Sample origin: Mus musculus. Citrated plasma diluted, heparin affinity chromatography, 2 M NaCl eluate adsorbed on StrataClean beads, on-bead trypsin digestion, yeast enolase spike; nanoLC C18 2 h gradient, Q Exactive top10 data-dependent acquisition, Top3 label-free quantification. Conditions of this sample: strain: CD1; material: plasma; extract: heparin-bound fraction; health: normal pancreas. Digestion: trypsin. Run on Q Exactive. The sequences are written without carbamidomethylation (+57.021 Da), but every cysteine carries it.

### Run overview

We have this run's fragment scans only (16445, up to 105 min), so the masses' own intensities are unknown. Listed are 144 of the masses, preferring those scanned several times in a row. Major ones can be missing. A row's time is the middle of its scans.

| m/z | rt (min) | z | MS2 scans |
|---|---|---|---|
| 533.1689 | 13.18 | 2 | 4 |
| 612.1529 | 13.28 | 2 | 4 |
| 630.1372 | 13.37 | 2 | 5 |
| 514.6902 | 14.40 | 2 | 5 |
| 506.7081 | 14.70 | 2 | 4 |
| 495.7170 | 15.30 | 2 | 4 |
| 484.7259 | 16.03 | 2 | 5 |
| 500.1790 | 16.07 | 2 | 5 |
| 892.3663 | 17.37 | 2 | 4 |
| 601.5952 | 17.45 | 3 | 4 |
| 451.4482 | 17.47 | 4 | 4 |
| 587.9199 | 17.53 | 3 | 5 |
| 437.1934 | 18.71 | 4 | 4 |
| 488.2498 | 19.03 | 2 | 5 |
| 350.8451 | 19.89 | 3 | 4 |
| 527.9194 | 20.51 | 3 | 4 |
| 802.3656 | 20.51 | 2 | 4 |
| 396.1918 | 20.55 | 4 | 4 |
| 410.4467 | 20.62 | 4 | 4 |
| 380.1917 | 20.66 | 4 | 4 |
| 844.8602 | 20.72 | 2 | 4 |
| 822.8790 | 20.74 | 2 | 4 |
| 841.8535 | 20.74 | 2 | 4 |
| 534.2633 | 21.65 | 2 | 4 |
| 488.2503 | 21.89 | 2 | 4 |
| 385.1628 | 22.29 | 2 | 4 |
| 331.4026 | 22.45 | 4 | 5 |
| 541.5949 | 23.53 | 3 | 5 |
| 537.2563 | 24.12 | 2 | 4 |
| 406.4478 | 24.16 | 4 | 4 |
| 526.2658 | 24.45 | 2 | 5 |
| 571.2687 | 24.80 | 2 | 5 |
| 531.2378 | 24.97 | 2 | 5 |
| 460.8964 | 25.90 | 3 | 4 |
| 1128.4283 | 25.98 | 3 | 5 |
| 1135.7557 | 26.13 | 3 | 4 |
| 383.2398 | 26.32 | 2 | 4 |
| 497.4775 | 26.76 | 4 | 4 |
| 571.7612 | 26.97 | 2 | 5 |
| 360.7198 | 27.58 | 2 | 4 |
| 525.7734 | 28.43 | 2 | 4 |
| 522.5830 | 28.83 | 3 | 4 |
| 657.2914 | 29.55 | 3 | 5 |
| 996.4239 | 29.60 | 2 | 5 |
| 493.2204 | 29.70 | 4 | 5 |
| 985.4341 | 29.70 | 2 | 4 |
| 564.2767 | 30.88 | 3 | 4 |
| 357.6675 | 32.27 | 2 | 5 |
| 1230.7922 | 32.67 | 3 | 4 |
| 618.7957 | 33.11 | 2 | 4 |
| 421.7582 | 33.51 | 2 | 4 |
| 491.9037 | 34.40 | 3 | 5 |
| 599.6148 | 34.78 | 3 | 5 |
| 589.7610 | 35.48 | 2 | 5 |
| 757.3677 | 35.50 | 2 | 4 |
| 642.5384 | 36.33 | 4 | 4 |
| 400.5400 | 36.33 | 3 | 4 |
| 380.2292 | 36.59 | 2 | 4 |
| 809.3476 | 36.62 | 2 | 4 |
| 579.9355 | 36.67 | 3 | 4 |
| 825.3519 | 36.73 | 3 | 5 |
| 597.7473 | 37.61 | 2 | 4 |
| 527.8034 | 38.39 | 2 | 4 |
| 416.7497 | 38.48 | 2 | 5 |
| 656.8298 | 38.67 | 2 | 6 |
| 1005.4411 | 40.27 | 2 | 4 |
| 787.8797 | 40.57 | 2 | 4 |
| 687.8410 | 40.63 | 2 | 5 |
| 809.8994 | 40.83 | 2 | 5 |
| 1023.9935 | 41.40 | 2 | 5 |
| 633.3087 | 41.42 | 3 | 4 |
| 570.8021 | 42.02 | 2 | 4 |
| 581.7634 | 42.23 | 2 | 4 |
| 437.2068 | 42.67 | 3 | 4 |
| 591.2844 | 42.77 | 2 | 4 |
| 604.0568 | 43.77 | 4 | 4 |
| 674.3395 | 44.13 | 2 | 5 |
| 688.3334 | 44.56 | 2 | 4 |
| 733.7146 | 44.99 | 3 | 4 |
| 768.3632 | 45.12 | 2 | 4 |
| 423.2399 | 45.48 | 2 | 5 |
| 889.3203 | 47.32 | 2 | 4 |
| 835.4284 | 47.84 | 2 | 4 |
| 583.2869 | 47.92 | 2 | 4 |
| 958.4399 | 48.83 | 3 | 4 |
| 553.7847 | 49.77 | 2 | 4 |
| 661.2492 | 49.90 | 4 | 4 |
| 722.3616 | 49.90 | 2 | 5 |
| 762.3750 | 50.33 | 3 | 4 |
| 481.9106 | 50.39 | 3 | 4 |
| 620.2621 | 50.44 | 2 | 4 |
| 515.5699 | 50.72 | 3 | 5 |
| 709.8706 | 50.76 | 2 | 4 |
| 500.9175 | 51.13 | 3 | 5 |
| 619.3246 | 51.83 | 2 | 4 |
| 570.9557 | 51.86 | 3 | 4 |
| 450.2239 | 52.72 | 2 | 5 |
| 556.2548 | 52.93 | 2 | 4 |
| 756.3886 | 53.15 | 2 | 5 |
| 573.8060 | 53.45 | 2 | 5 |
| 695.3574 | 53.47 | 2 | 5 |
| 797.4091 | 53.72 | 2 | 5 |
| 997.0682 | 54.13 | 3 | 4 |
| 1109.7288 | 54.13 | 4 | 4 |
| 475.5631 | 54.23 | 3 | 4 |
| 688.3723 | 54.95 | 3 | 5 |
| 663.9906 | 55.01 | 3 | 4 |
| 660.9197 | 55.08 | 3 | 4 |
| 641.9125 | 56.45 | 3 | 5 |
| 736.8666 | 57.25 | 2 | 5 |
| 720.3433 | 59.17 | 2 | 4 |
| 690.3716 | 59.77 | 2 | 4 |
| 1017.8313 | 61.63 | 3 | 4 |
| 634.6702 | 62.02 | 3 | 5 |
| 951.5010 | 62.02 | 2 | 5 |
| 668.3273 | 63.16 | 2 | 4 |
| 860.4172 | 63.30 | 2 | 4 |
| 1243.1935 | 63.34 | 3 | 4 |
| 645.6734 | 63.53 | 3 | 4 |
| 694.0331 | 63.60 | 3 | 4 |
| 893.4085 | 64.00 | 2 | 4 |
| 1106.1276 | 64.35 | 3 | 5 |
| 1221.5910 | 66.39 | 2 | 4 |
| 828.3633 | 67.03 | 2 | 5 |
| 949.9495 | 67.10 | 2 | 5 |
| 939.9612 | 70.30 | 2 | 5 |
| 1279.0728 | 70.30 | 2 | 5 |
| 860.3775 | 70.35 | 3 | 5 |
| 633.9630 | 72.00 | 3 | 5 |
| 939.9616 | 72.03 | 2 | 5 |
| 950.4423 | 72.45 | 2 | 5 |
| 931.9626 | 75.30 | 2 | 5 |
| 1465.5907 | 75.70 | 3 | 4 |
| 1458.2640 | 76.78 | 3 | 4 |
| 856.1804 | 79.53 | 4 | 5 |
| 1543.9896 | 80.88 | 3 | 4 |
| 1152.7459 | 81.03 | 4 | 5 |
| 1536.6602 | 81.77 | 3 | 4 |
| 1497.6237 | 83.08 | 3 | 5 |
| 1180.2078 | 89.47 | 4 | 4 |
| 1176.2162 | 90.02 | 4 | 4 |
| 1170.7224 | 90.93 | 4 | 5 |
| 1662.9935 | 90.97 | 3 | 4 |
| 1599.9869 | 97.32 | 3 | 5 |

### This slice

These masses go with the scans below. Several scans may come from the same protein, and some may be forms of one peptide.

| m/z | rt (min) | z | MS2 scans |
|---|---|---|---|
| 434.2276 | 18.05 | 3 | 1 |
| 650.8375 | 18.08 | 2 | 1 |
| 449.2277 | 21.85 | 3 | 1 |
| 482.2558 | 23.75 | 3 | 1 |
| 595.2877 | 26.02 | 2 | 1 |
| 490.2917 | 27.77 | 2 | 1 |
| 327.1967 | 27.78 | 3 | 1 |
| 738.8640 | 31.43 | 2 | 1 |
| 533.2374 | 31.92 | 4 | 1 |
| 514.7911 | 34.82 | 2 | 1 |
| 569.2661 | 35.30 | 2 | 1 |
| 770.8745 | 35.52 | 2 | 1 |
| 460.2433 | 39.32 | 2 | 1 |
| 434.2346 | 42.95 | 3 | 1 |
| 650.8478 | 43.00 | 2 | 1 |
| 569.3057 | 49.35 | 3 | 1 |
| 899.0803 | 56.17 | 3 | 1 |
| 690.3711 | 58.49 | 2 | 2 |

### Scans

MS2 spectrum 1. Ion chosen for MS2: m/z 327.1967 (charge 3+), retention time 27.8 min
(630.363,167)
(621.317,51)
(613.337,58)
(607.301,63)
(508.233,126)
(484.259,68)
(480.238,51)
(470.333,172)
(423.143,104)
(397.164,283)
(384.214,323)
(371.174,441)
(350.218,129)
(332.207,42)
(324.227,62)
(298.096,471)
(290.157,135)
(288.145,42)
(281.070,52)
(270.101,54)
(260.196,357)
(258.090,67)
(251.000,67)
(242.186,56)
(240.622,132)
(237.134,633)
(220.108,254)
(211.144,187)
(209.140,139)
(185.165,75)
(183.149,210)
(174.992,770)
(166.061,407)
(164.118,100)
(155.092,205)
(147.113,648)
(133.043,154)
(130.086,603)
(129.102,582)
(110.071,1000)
Ions assigned: [(110.071, "H immonium"), (129.102, "y1-H2O"), (130.086, "y1-NH3"), (133.043, "C(cam) immonium"), (147.113, "y1"), (185.165, "a2"), (242.186, "y2-H2O"), (260.196, "y2"), (324.227, "PIL internal"), (332.207, "b3-H2O"), (350.218, "b3"), (371.174, "CPI internal"), (384.214, "y6^2"), (397.164, "VHC internal"), (470.333, "y4"), (484.259, "CPIL internal"), (508.233, "HCPI internal"), (607.301, "b5"), (613.337, "y5-NH3"), (630.363, "y5")]
Ranked matches:
  IVHCPILK (0.99)

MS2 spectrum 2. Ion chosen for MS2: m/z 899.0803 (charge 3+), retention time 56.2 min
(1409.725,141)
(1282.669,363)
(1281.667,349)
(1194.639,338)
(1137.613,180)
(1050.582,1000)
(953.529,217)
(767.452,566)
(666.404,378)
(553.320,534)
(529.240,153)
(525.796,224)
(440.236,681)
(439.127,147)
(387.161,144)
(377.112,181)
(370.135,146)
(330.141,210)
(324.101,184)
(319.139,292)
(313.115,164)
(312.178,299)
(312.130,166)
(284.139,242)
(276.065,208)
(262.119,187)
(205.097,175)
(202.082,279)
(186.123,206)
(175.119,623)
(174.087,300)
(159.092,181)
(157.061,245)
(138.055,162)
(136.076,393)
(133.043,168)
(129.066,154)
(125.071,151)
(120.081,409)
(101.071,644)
Ions assigned: [(101.071, "Q immonium"), (120.081, "F immonium"), (133.043, "C(cam) immonium"), (136.076, "Y immonium"), (159.092, "W immonium"), (174.087, "a2"), (175.119, "y1"), (202.082, "b2"), (205.097, "GF internal"), (262.119, "FN internal"), (276.065, "CD internal"), (284.139, "PW internal"), (312.130, "b3-H2O"), (312.178, "y2"), (313.115, "b3-NH3"), (319.139, "GFN internal"), (324.101, "YC internal"), (330.141, "b3"), (370.135, "b4-NH3"), (377.112, "CDT internal"), (387.161, "b4"), (439.127, "YCD internal"), (440.236, "y3"), (525.796, "y8^2"), (553.320, "y4"), (666.404, "y5"), (767.452, "y6"), (953.529, "y7"), (1050.582, "y8"), (1137.613, "y9"), (1194.639, "y10"), (1281.667, "y11"), (1282.669, "y11 13C"), (1409.725, "y12")]
Ranked matches:
  NSQGFNVYCDTQSGSPWTLIQHR (0.99)

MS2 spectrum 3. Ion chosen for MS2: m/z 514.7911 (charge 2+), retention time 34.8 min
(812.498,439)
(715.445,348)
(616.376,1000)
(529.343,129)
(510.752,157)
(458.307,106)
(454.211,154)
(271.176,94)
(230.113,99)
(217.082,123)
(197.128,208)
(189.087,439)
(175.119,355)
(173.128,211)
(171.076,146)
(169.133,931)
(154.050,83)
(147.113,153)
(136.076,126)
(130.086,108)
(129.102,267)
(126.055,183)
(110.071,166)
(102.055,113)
Ions assigned: [(102.055, "E immonium"), (169.133, "PV-CO internal"), (175.119, "y1"), (189.087, "a2"), (197.128, "PV internal"), (217.082, "b2"), (230.113, "SAA internal"), (271.176, "y2-NH3"), (458.307, "y4"), (529.343, "y5"), (616.376, "y6"), (715.445, "y7"), (812.498, "y8")]
Ranked matches:
  SEPVSAAVLR (0.99)

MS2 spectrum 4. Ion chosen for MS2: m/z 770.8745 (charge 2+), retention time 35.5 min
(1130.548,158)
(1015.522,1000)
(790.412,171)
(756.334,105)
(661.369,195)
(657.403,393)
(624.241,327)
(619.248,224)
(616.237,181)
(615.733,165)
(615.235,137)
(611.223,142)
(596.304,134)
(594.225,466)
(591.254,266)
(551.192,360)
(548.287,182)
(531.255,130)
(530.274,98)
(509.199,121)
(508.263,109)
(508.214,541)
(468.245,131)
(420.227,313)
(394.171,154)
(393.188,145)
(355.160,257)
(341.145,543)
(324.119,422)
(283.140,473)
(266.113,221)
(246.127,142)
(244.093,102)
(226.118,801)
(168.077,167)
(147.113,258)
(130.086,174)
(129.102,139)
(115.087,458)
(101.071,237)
Ions assigned: [(101.071, "a1"), (129.102, "y1-H2O"), (130.086, "y1-NH3"), (147.113, "y1"), (168.077, "b2-H2O"), (226.118, "PQ internal"), (244.093, "QD internal"), (266.113, "b3-NH3"), (283.140, "b3"), (341.145, "PQD internal"), (355.160, "PQE internal"), (393.188, "b4-H2O"), (394.171, "b4-NH3"), (420.227, "y3"), (468.245, "PQEL internal"), (508.214, "b5-H2O"), (508.263, "y8^2"), (509.199, "b5-NH3"), (530.274, "y4-H2O"), (531.255, "y4-NH3"), (548.287, "y4"), (596.304, "PQELQ internal"), (661.369, "y5"), (756.334, "PQELQC internal"), (790.412, "y6"), (1015.522, "y8"), (1130.548, "y9")]
Ranked matches:
  QGPQDPQELQCIK (0.99)

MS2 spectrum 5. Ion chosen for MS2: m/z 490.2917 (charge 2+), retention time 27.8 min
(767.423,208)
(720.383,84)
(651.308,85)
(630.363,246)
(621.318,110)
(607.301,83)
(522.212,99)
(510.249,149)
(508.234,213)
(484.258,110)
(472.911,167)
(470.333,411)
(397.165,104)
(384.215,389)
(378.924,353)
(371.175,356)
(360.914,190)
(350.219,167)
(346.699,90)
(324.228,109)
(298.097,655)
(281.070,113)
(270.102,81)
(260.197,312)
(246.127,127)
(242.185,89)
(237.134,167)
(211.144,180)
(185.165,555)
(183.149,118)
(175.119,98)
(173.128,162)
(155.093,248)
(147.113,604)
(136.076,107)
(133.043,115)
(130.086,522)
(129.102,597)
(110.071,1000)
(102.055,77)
The same neutral mass as scan 1, in a different charge state and at about the same time. The peaks in common include that scan's b3, b5, y1, y2, y4, y5 and y6^2.
Ions assigned: [(110.071, "H immonium"), (129.102, "y1-H2O"), (130.086, "y1-NH3"), (133.043, "C(cam) immonium"), (147.113, "y1"), (183.149, "PI-CO internal"), (185.165, "a2"), (211.144, "PI internal"), (237.134, "VH internal"), (242.185, "y2-H2O"), (260.197, "y2"), (270.102, "HC-CO internal"), (298.097, "HC internal"), (324.228, "PIL internal"), (350.219, "b3"), (371.175, "CPI internal"), (384.215, "y6^2"), (397.165, "VHC internal"), (470.333, "y4"), (484.258, "CPIL internal"), (508.234, "HCPI internal"), (510.249, "b4"), (607.301, "b5"), (630.363, "y5"), (720.383, "b6"), (767.423, "y6")]
Ranked matches:
  IVHCPILK (0.99)

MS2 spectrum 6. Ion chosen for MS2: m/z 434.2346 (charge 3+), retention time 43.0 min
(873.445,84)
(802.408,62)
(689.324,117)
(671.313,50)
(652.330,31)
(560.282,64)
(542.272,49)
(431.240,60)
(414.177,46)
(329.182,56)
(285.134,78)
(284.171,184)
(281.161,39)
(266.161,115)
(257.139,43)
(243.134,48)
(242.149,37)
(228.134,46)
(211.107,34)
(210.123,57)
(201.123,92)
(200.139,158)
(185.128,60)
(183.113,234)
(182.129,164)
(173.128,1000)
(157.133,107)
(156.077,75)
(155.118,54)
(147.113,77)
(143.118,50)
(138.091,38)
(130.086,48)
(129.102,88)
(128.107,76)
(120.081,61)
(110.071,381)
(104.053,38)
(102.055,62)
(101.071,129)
Ions assigned: [(101.071, "Q immonium"), (102.055, "E immonium"), (110.071, "H immonium"), (120.081, "F immonium"), (129.102, "y1-H2O"), (130.086, "y1-NH3"), (147.113, "y1"), (157.133, "AL-CO internal"), (173.128, "a2"), (183.113, "b2-H2O"), (185.128, "AL internal"), (200.139, "QV-CO internal"), (201.123, "b2"), (228.134, "QV internal"), (242.149, "LQ internal"), (243.134, "LE internal"), (257.139, "FH-CO internal"), (266.161, "y2-H2O"), (284.171, "y2"), (285.134, "FH internal"), (329.182, "b3"), (414.177, "EFH internal"), (431.240, "y3"), (542.272, "y4-H2O"), (560.282, "y4"), (671.313, "y5-H2O"), (689.324, "y5"), (802.408, "y6"), (873.445, "y7")]
Ranked matches:
  SLQVALEEFHK (0.99)

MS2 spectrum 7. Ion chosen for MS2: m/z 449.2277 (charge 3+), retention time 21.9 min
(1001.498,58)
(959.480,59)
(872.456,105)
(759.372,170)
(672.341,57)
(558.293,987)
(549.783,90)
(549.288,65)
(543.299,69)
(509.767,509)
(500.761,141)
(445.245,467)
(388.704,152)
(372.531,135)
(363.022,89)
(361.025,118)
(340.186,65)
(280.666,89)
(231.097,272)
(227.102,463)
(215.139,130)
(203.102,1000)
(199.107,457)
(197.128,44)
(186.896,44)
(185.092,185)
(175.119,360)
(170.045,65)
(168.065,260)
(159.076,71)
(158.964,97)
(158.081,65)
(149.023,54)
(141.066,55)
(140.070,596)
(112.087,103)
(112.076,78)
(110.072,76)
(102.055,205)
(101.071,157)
Ions assigned: [(101.071, "Q immonium"), (102.055, "E immonium"), (112.087, "R-NH3 immonium"), (175.119, "y1"), (199.107, "EP-CO internal"), (203.102, "a2"), (227.102, "EP internal"), (231.097, "b2"), (280.666, "y4^2"), (340.186, "PEL internal"), (372.531, "y9^3"), (388.704, "y6^2"), (445.245, "y7^2"), (500.761, "y8-H2O^2"), (509.767, "y8^2"), (543.299, "y4-NH3"), (549.288, "y9-H2O^2"), (549.783, "y9-NH3^2"), (558.293, "y9^2"), (672.341, "y5-NH3"), (759.372, "y6-NH3"), (872.456, "y7-NH3"), (1001.498, "y8-NH3")]
Ranked matches:
  TEPELSETQRR (0.99)

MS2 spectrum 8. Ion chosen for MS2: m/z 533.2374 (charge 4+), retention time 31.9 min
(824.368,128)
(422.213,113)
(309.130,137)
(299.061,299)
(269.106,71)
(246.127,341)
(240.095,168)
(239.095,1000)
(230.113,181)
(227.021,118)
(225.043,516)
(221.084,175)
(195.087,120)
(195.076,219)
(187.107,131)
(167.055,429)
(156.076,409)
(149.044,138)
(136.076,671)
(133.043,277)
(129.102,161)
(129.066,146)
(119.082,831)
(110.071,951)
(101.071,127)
Ions assigned: none made
Ranked matches: no reliable match

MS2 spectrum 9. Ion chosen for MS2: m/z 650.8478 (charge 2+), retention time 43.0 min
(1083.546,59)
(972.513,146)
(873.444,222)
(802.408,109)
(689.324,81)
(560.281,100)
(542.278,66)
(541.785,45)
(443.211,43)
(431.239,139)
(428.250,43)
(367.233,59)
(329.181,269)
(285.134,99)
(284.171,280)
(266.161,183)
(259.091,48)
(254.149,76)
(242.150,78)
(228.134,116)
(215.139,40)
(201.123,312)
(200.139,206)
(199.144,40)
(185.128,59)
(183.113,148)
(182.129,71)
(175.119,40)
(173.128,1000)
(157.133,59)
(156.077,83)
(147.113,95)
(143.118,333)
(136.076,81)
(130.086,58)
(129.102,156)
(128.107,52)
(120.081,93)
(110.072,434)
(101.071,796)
The same neutral mass as scan 6, at another charge and at about the same time. The peaks in common include that scan's b3, y1, y2, y3, y4, y5, y6 and y7.
Ions assigned: [(101.071, "Q immonium"), (110.072, "H immonium"), (120.081, "F immonium"), (129.102, "y1-H2O"), (130.086, "y1-NH3"), (147.113, "y1"), (157.133, "AL-CO internal"), (173.128, "a2"), (183.113, "b2-H2O"), (185.128, "AL internal"), (200.139, "QV-CO internal"), (201.123, "b2"), (228.134, "QV internal"), (242.150, "LQ internal"), (259.091, "EE internal"), (266.161, "y2-H2O"), (284.171, "y2"), (285.134, "FH internal"), (329.181, "b3"), (428.250, "b4"), (431.239, "y3"), (443.211, "ALEE internal"), (541.785, "y9-H2O^2"), (560.281, "y4"), (689.324, "y5"), (802.408, "y6"), (873.444, "y7"), (972.513, "y8"), (1083.546, "y9-NH3")]
Ranked matches:
  SLQVALEEFHK (0.99)

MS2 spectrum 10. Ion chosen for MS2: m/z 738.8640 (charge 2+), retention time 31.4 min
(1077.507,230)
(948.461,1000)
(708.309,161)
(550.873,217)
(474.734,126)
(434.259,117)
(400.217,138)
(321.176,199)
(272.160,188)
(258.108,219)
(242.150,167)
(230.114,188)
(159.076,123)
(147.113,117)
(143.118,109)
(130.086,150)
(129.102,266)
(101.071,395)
Ions assigned: [(101.071, "Q immonium"), (129.102, "y1-H2O"), (130.086, "y1-NH3"), (147.113, "y1"), (159.076, "b2"), (230.114, "QE-CO internal"), (242.150, "IQ internal"), (258.108, "QE internal"), (272.160, "b3"), (321.176, "y3"), (400.217, "b4"), (434.259, "y4"), (474.734, "y9^2"), (948.461, "y9"), (1077.507, "y10")]
Ranked matches:
  TGIQEPSENSLSSK (0.99)

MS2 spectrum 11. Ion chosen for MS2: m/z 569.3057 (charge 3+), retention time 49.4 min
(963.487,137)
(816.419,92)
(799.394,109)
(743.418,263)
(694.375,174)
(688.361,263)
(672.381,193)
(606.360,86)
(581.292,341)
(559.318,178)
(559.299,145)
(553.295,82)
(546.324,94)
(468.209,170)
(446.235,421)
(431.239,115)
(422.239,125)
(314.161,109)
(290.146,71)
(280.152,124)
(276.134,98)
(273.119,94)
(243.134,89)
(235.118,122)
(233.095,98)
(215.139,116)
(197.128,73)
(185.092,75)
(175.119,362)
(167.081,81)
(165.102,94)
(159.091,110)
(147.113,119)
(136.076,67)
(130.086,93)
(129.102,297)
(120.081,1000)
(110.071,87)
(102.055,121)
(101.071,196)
Ions assigned: [(101.071, "Q immonium"), (102.055, "E immonium"), (110.071, "H immonium"), (120.081, "F immonium"), (175.119, "y1"), (197.128, "PV internal"), (215.139, "EI-CO internal"), (235.118, "b2"), (243.134, "EI internal"), (273.119, "y2-NH3"), (276.134, "FQ internal"), (280.152, "b5^2"), (290.146, "y2"), (314.161, "b3-H2O"), (422.239, "PPVQ internal"), (431.239, "b4"), (446.235, "y4"), (559.299, "b5"), (559.318, "y5"), (606.360, "PPVQLA internal"), (672.381, "b6"), (688.361, "y6"), (743.418, "b7"), (799.394, "y7-NH3"), (816.419, "y7"), (963.487, "y8")]
Ranked matches:
  HPPVQLAFQEIGVDR (0.99)

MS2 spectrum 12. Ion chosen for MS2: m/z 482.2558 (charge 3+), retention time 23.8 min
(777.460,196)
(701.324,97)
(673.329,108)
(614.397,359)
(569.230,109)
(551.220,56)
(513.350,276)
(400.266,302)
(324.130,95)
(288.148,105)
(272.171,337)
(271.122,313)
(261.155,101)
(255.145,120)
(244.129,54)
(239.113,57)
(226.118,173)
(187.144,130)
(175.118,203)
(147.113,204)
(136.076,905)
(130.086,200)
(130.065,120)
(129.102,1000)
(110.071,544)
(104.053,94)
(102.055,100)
Ions assigned: [(102.055, "E immonium"), (110.071, "H immonium"), (136.076, "Y immonium"), (175.118, "y1"), (226.118, "SGV-H2O internal"), (239.113, "HT internal"), (244.129, "SGV internal"), (255.145, "y2-NH3"), (272.171, "y2"), (324.130, "b3"), (400.266, "y3"), (513.350, "y4"), (551.220, "b6-H2O"), (569.230, "b6"), (614.397, "y5"), (777.460, "y6")]
Ranked matches:
  GEHTSGVYTIKPR (0.99)

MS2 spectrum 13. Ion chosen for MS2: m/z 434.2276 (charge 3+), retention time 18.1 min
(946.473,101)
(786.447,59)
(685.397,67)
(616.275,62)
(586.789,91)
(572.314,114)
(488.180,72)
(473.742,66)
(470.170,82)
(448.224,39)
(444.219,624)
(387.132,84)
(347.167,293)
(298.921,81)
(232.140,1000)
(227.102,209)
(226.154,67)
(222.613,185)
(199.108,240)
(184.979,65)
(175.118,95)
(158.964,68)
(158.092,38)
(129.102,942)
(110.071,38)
Ions assigned: [(158.092, "y1-NH3"), (175.118, "y1"), (199.108, "PE-CO internal"), (222.613, "y4^2"), (226.154, "b2"), (227.102, "PE internal"), (232.140, "y2"), (347.167, "y3"), (387.132, "PEC internal"), (444.219, "y4"), (473.742, "y8^2"), (488.180, "PECT internal"), (572.314, "y5"), (586.789, "y10^2"), (616.275, "b5"), (685.397, "y6"), (786.447, "y7"), (946.473, "y8")]
Ranked matches:
  KPECTIKPN(deam)GR (0.99)

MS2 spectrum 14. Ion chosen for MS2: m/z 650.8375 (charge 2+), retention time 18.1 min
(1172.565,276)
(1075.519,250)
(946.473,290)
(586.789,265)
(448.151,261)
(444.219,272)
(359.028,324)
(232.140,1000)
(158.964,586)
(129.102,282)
The same neutral mass as scan 13, at another charge and at about the same time. Recurring here: that scan's y2, y4, y8 and y10^2.
Ions assigned: [(232.140, "y2"), (444.219, "y4"), (586.789, "y10^2"), (946.473, "y8"), (1075.519, "y9"), (1172.565, "y10")]
Ranked matches:
  KPECTIKPN(deam)GR (0.99)

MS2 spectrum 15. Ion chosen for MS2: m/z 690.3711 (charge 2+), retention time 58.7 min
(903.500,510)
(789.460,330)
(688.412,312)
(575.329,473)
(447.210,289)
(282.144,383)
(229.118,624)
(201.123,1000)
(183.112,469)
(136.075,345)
Ions assigned: [(183.112, "b2-H2O"), (201.123, "b2"), (789.460, "y6"), (903.500, "y7")]
Ranked matches:
  LSFENIMEKLR (0.85)
  something else (0.15)

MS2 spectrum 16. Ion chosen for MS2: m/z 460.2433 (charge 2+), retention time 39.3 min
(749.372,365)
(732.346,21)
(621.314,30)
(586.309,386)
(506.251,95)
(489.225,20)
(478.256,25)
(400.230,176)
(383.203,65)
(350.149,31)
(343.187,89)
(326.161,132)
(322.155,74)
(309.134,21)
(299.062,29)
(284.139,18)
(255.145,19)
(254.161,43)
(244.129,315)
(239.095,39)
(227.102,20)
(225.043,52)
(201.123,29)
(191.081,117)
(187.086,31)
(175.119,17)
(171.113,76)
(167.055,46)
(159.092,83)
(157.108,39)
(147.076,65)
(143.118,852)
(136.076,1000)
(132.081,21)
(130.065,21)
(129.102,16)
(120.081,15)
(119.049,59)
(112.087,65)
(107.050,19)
Ions assigned: [(112.087, "R-NH3 immonium"), (136.076, "Y immonium"), (143.118, "a2"), (147.076, "y1"), (159.092, "W immonium"), (171.113, "b2"), (227.102, "y2-NH3"), (244.129, "y2"), (254.161, "RP internal"), (322.155, "YW-CO internal"), (343.187, "WR internal"), (350.149, "YW internal"), (383.203, "y3-NH3"), (400.230, "y3"), (506.251, "YWR internal"), (586.309, "y4"), (732.346, "y5-NH3"), (749.372, "y5")]
Ranked matches:
  GIYWRPQ (0.99)

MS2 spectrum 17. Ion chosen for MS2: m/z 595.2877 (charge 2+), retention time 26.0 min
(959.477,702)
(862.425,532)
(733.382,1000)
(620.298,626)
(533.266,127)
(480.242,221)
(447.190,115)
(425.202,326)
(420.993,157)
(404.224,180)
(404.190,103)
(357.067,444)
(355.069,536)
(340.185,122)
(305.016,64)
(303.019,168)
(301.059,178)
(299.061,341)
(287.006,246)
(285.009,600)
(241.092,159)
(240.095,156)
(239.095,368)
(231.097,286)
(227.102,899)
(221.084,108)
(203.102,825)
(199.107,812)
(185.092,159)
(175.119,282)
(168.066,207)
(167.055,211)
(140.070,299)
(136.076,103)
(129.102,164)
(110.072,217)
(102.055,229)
Against scan 7, this peptide measures about 156.10 Da lighter. The peaks in common include that scan's b2 and y1. Moved by the same mass, divided by the ion's charge: that scan's y9^2 to 480.242 (y8^2 here).
Ions assigned: [(102.055, "E immonium"), (175.119, "y1"), (203.102, "a2"), (231.097, "b2"), (340.185, "PEL internal"), (404.224, "y3"), (480.242, "y8^2"), (533.266, "y4"), (620.298, "y5"), (733.382, "y6"), (862.425, "y7"), (959.477, "y8")]
Ranked matches:
  TEPELSETQR (0.99)

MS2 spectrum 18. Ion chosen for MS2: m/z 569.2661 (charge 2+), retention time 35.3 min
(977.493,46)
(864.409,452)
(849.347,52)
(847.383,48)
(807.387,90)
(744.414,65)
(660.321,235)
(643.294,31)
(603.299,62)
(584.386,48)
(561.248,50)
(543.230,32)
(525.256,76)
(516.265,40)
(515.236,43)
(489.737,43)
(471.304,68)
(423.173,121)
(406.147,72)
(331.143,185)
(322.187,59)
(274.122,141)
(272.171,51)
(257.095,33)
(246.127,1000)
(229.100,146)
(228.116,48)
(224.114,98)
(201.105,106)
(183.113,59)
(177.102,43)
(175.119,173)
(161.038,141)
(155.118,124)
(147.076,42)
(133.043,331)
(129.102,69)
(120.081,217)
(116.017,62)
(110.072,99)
Ions assigned: [(133.043, "a1"), (175.119, "y1"), (246.127, "a2"), (274.122, "b2"), (331.143, "b3"), (807.387, "y7"), (847.383, "y8-NH3"), (864.409, "y8"), (977.493, "y9")]
Ranked matches:
  CLGMGRNSSR (0.90)

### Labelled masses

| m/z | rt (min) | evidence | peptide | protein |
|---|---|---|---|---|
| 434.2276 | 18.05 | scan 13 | KPECTIKPN(deam)GR | Rarres2 |
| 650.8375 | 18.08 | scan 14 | KPECTIKPN(deam)GR | Rarres2 |
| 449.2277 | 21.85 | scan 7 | TEPELSETQRR | Rarres2 |
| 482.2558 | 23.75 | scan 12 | GEHTSGVYTIKPR | Angptl3 |
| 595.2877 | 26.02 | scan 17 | TEPELSETQR | Rarres2 |
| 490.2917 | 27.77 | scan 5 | IVHCPILK | Rarres2 |
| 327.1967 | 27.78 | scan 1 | IVHCPILK | Rarres2 |
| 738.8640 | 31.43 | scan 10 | TGIQEPSENSLSSK | Angptl3 |
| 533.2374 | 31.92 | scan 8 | not assigned | - |
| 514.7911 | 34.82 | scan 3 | SEPVSAAVLR | Hpse |
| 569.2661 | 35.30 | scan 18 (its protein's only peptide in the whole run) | CLGMGRNSSR | Atxn7l3 (rests on one peptide) |
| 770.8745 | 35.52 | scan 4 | QGPQDPQELQCIK | Rarres2 |
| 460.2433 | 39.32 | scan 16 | GIYWRPQ | Angptl3 |
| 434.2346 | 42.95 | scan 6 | SLQVALEEFHK | Rarres2 |
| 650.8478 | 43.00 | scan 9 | SLQVALEEFHK | Rarres2 |
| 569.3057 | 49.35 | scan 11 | HPPVQLAFQEIGVDR | Rarres2 |
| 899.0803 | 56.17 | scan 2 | NSQGFNVYCDTQSGSPWTLIQHR | Angptl3 |
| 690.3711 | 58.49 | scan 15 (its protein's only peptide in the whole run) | LSFENIMEKLR | Syne2 (rests on one peptide) |

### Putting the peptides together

- Scans 1, 4, 5, 6, 7, 9, 11, 13, 14 and 17: 7 peptides of Retinoic acid receptor responder protein 2 (Rarres2, Q9DD06). These scans cover residues 20-56, 86-96 and 116-136 of its 162 residues.
- Scans 2, 10, 12 and 16: 4 peptides of Angiopoietin-related protein 3 (Angptl3, Q9R182). These scans cover residues 206-219, 253-288 and 431-437 of its 455 residues.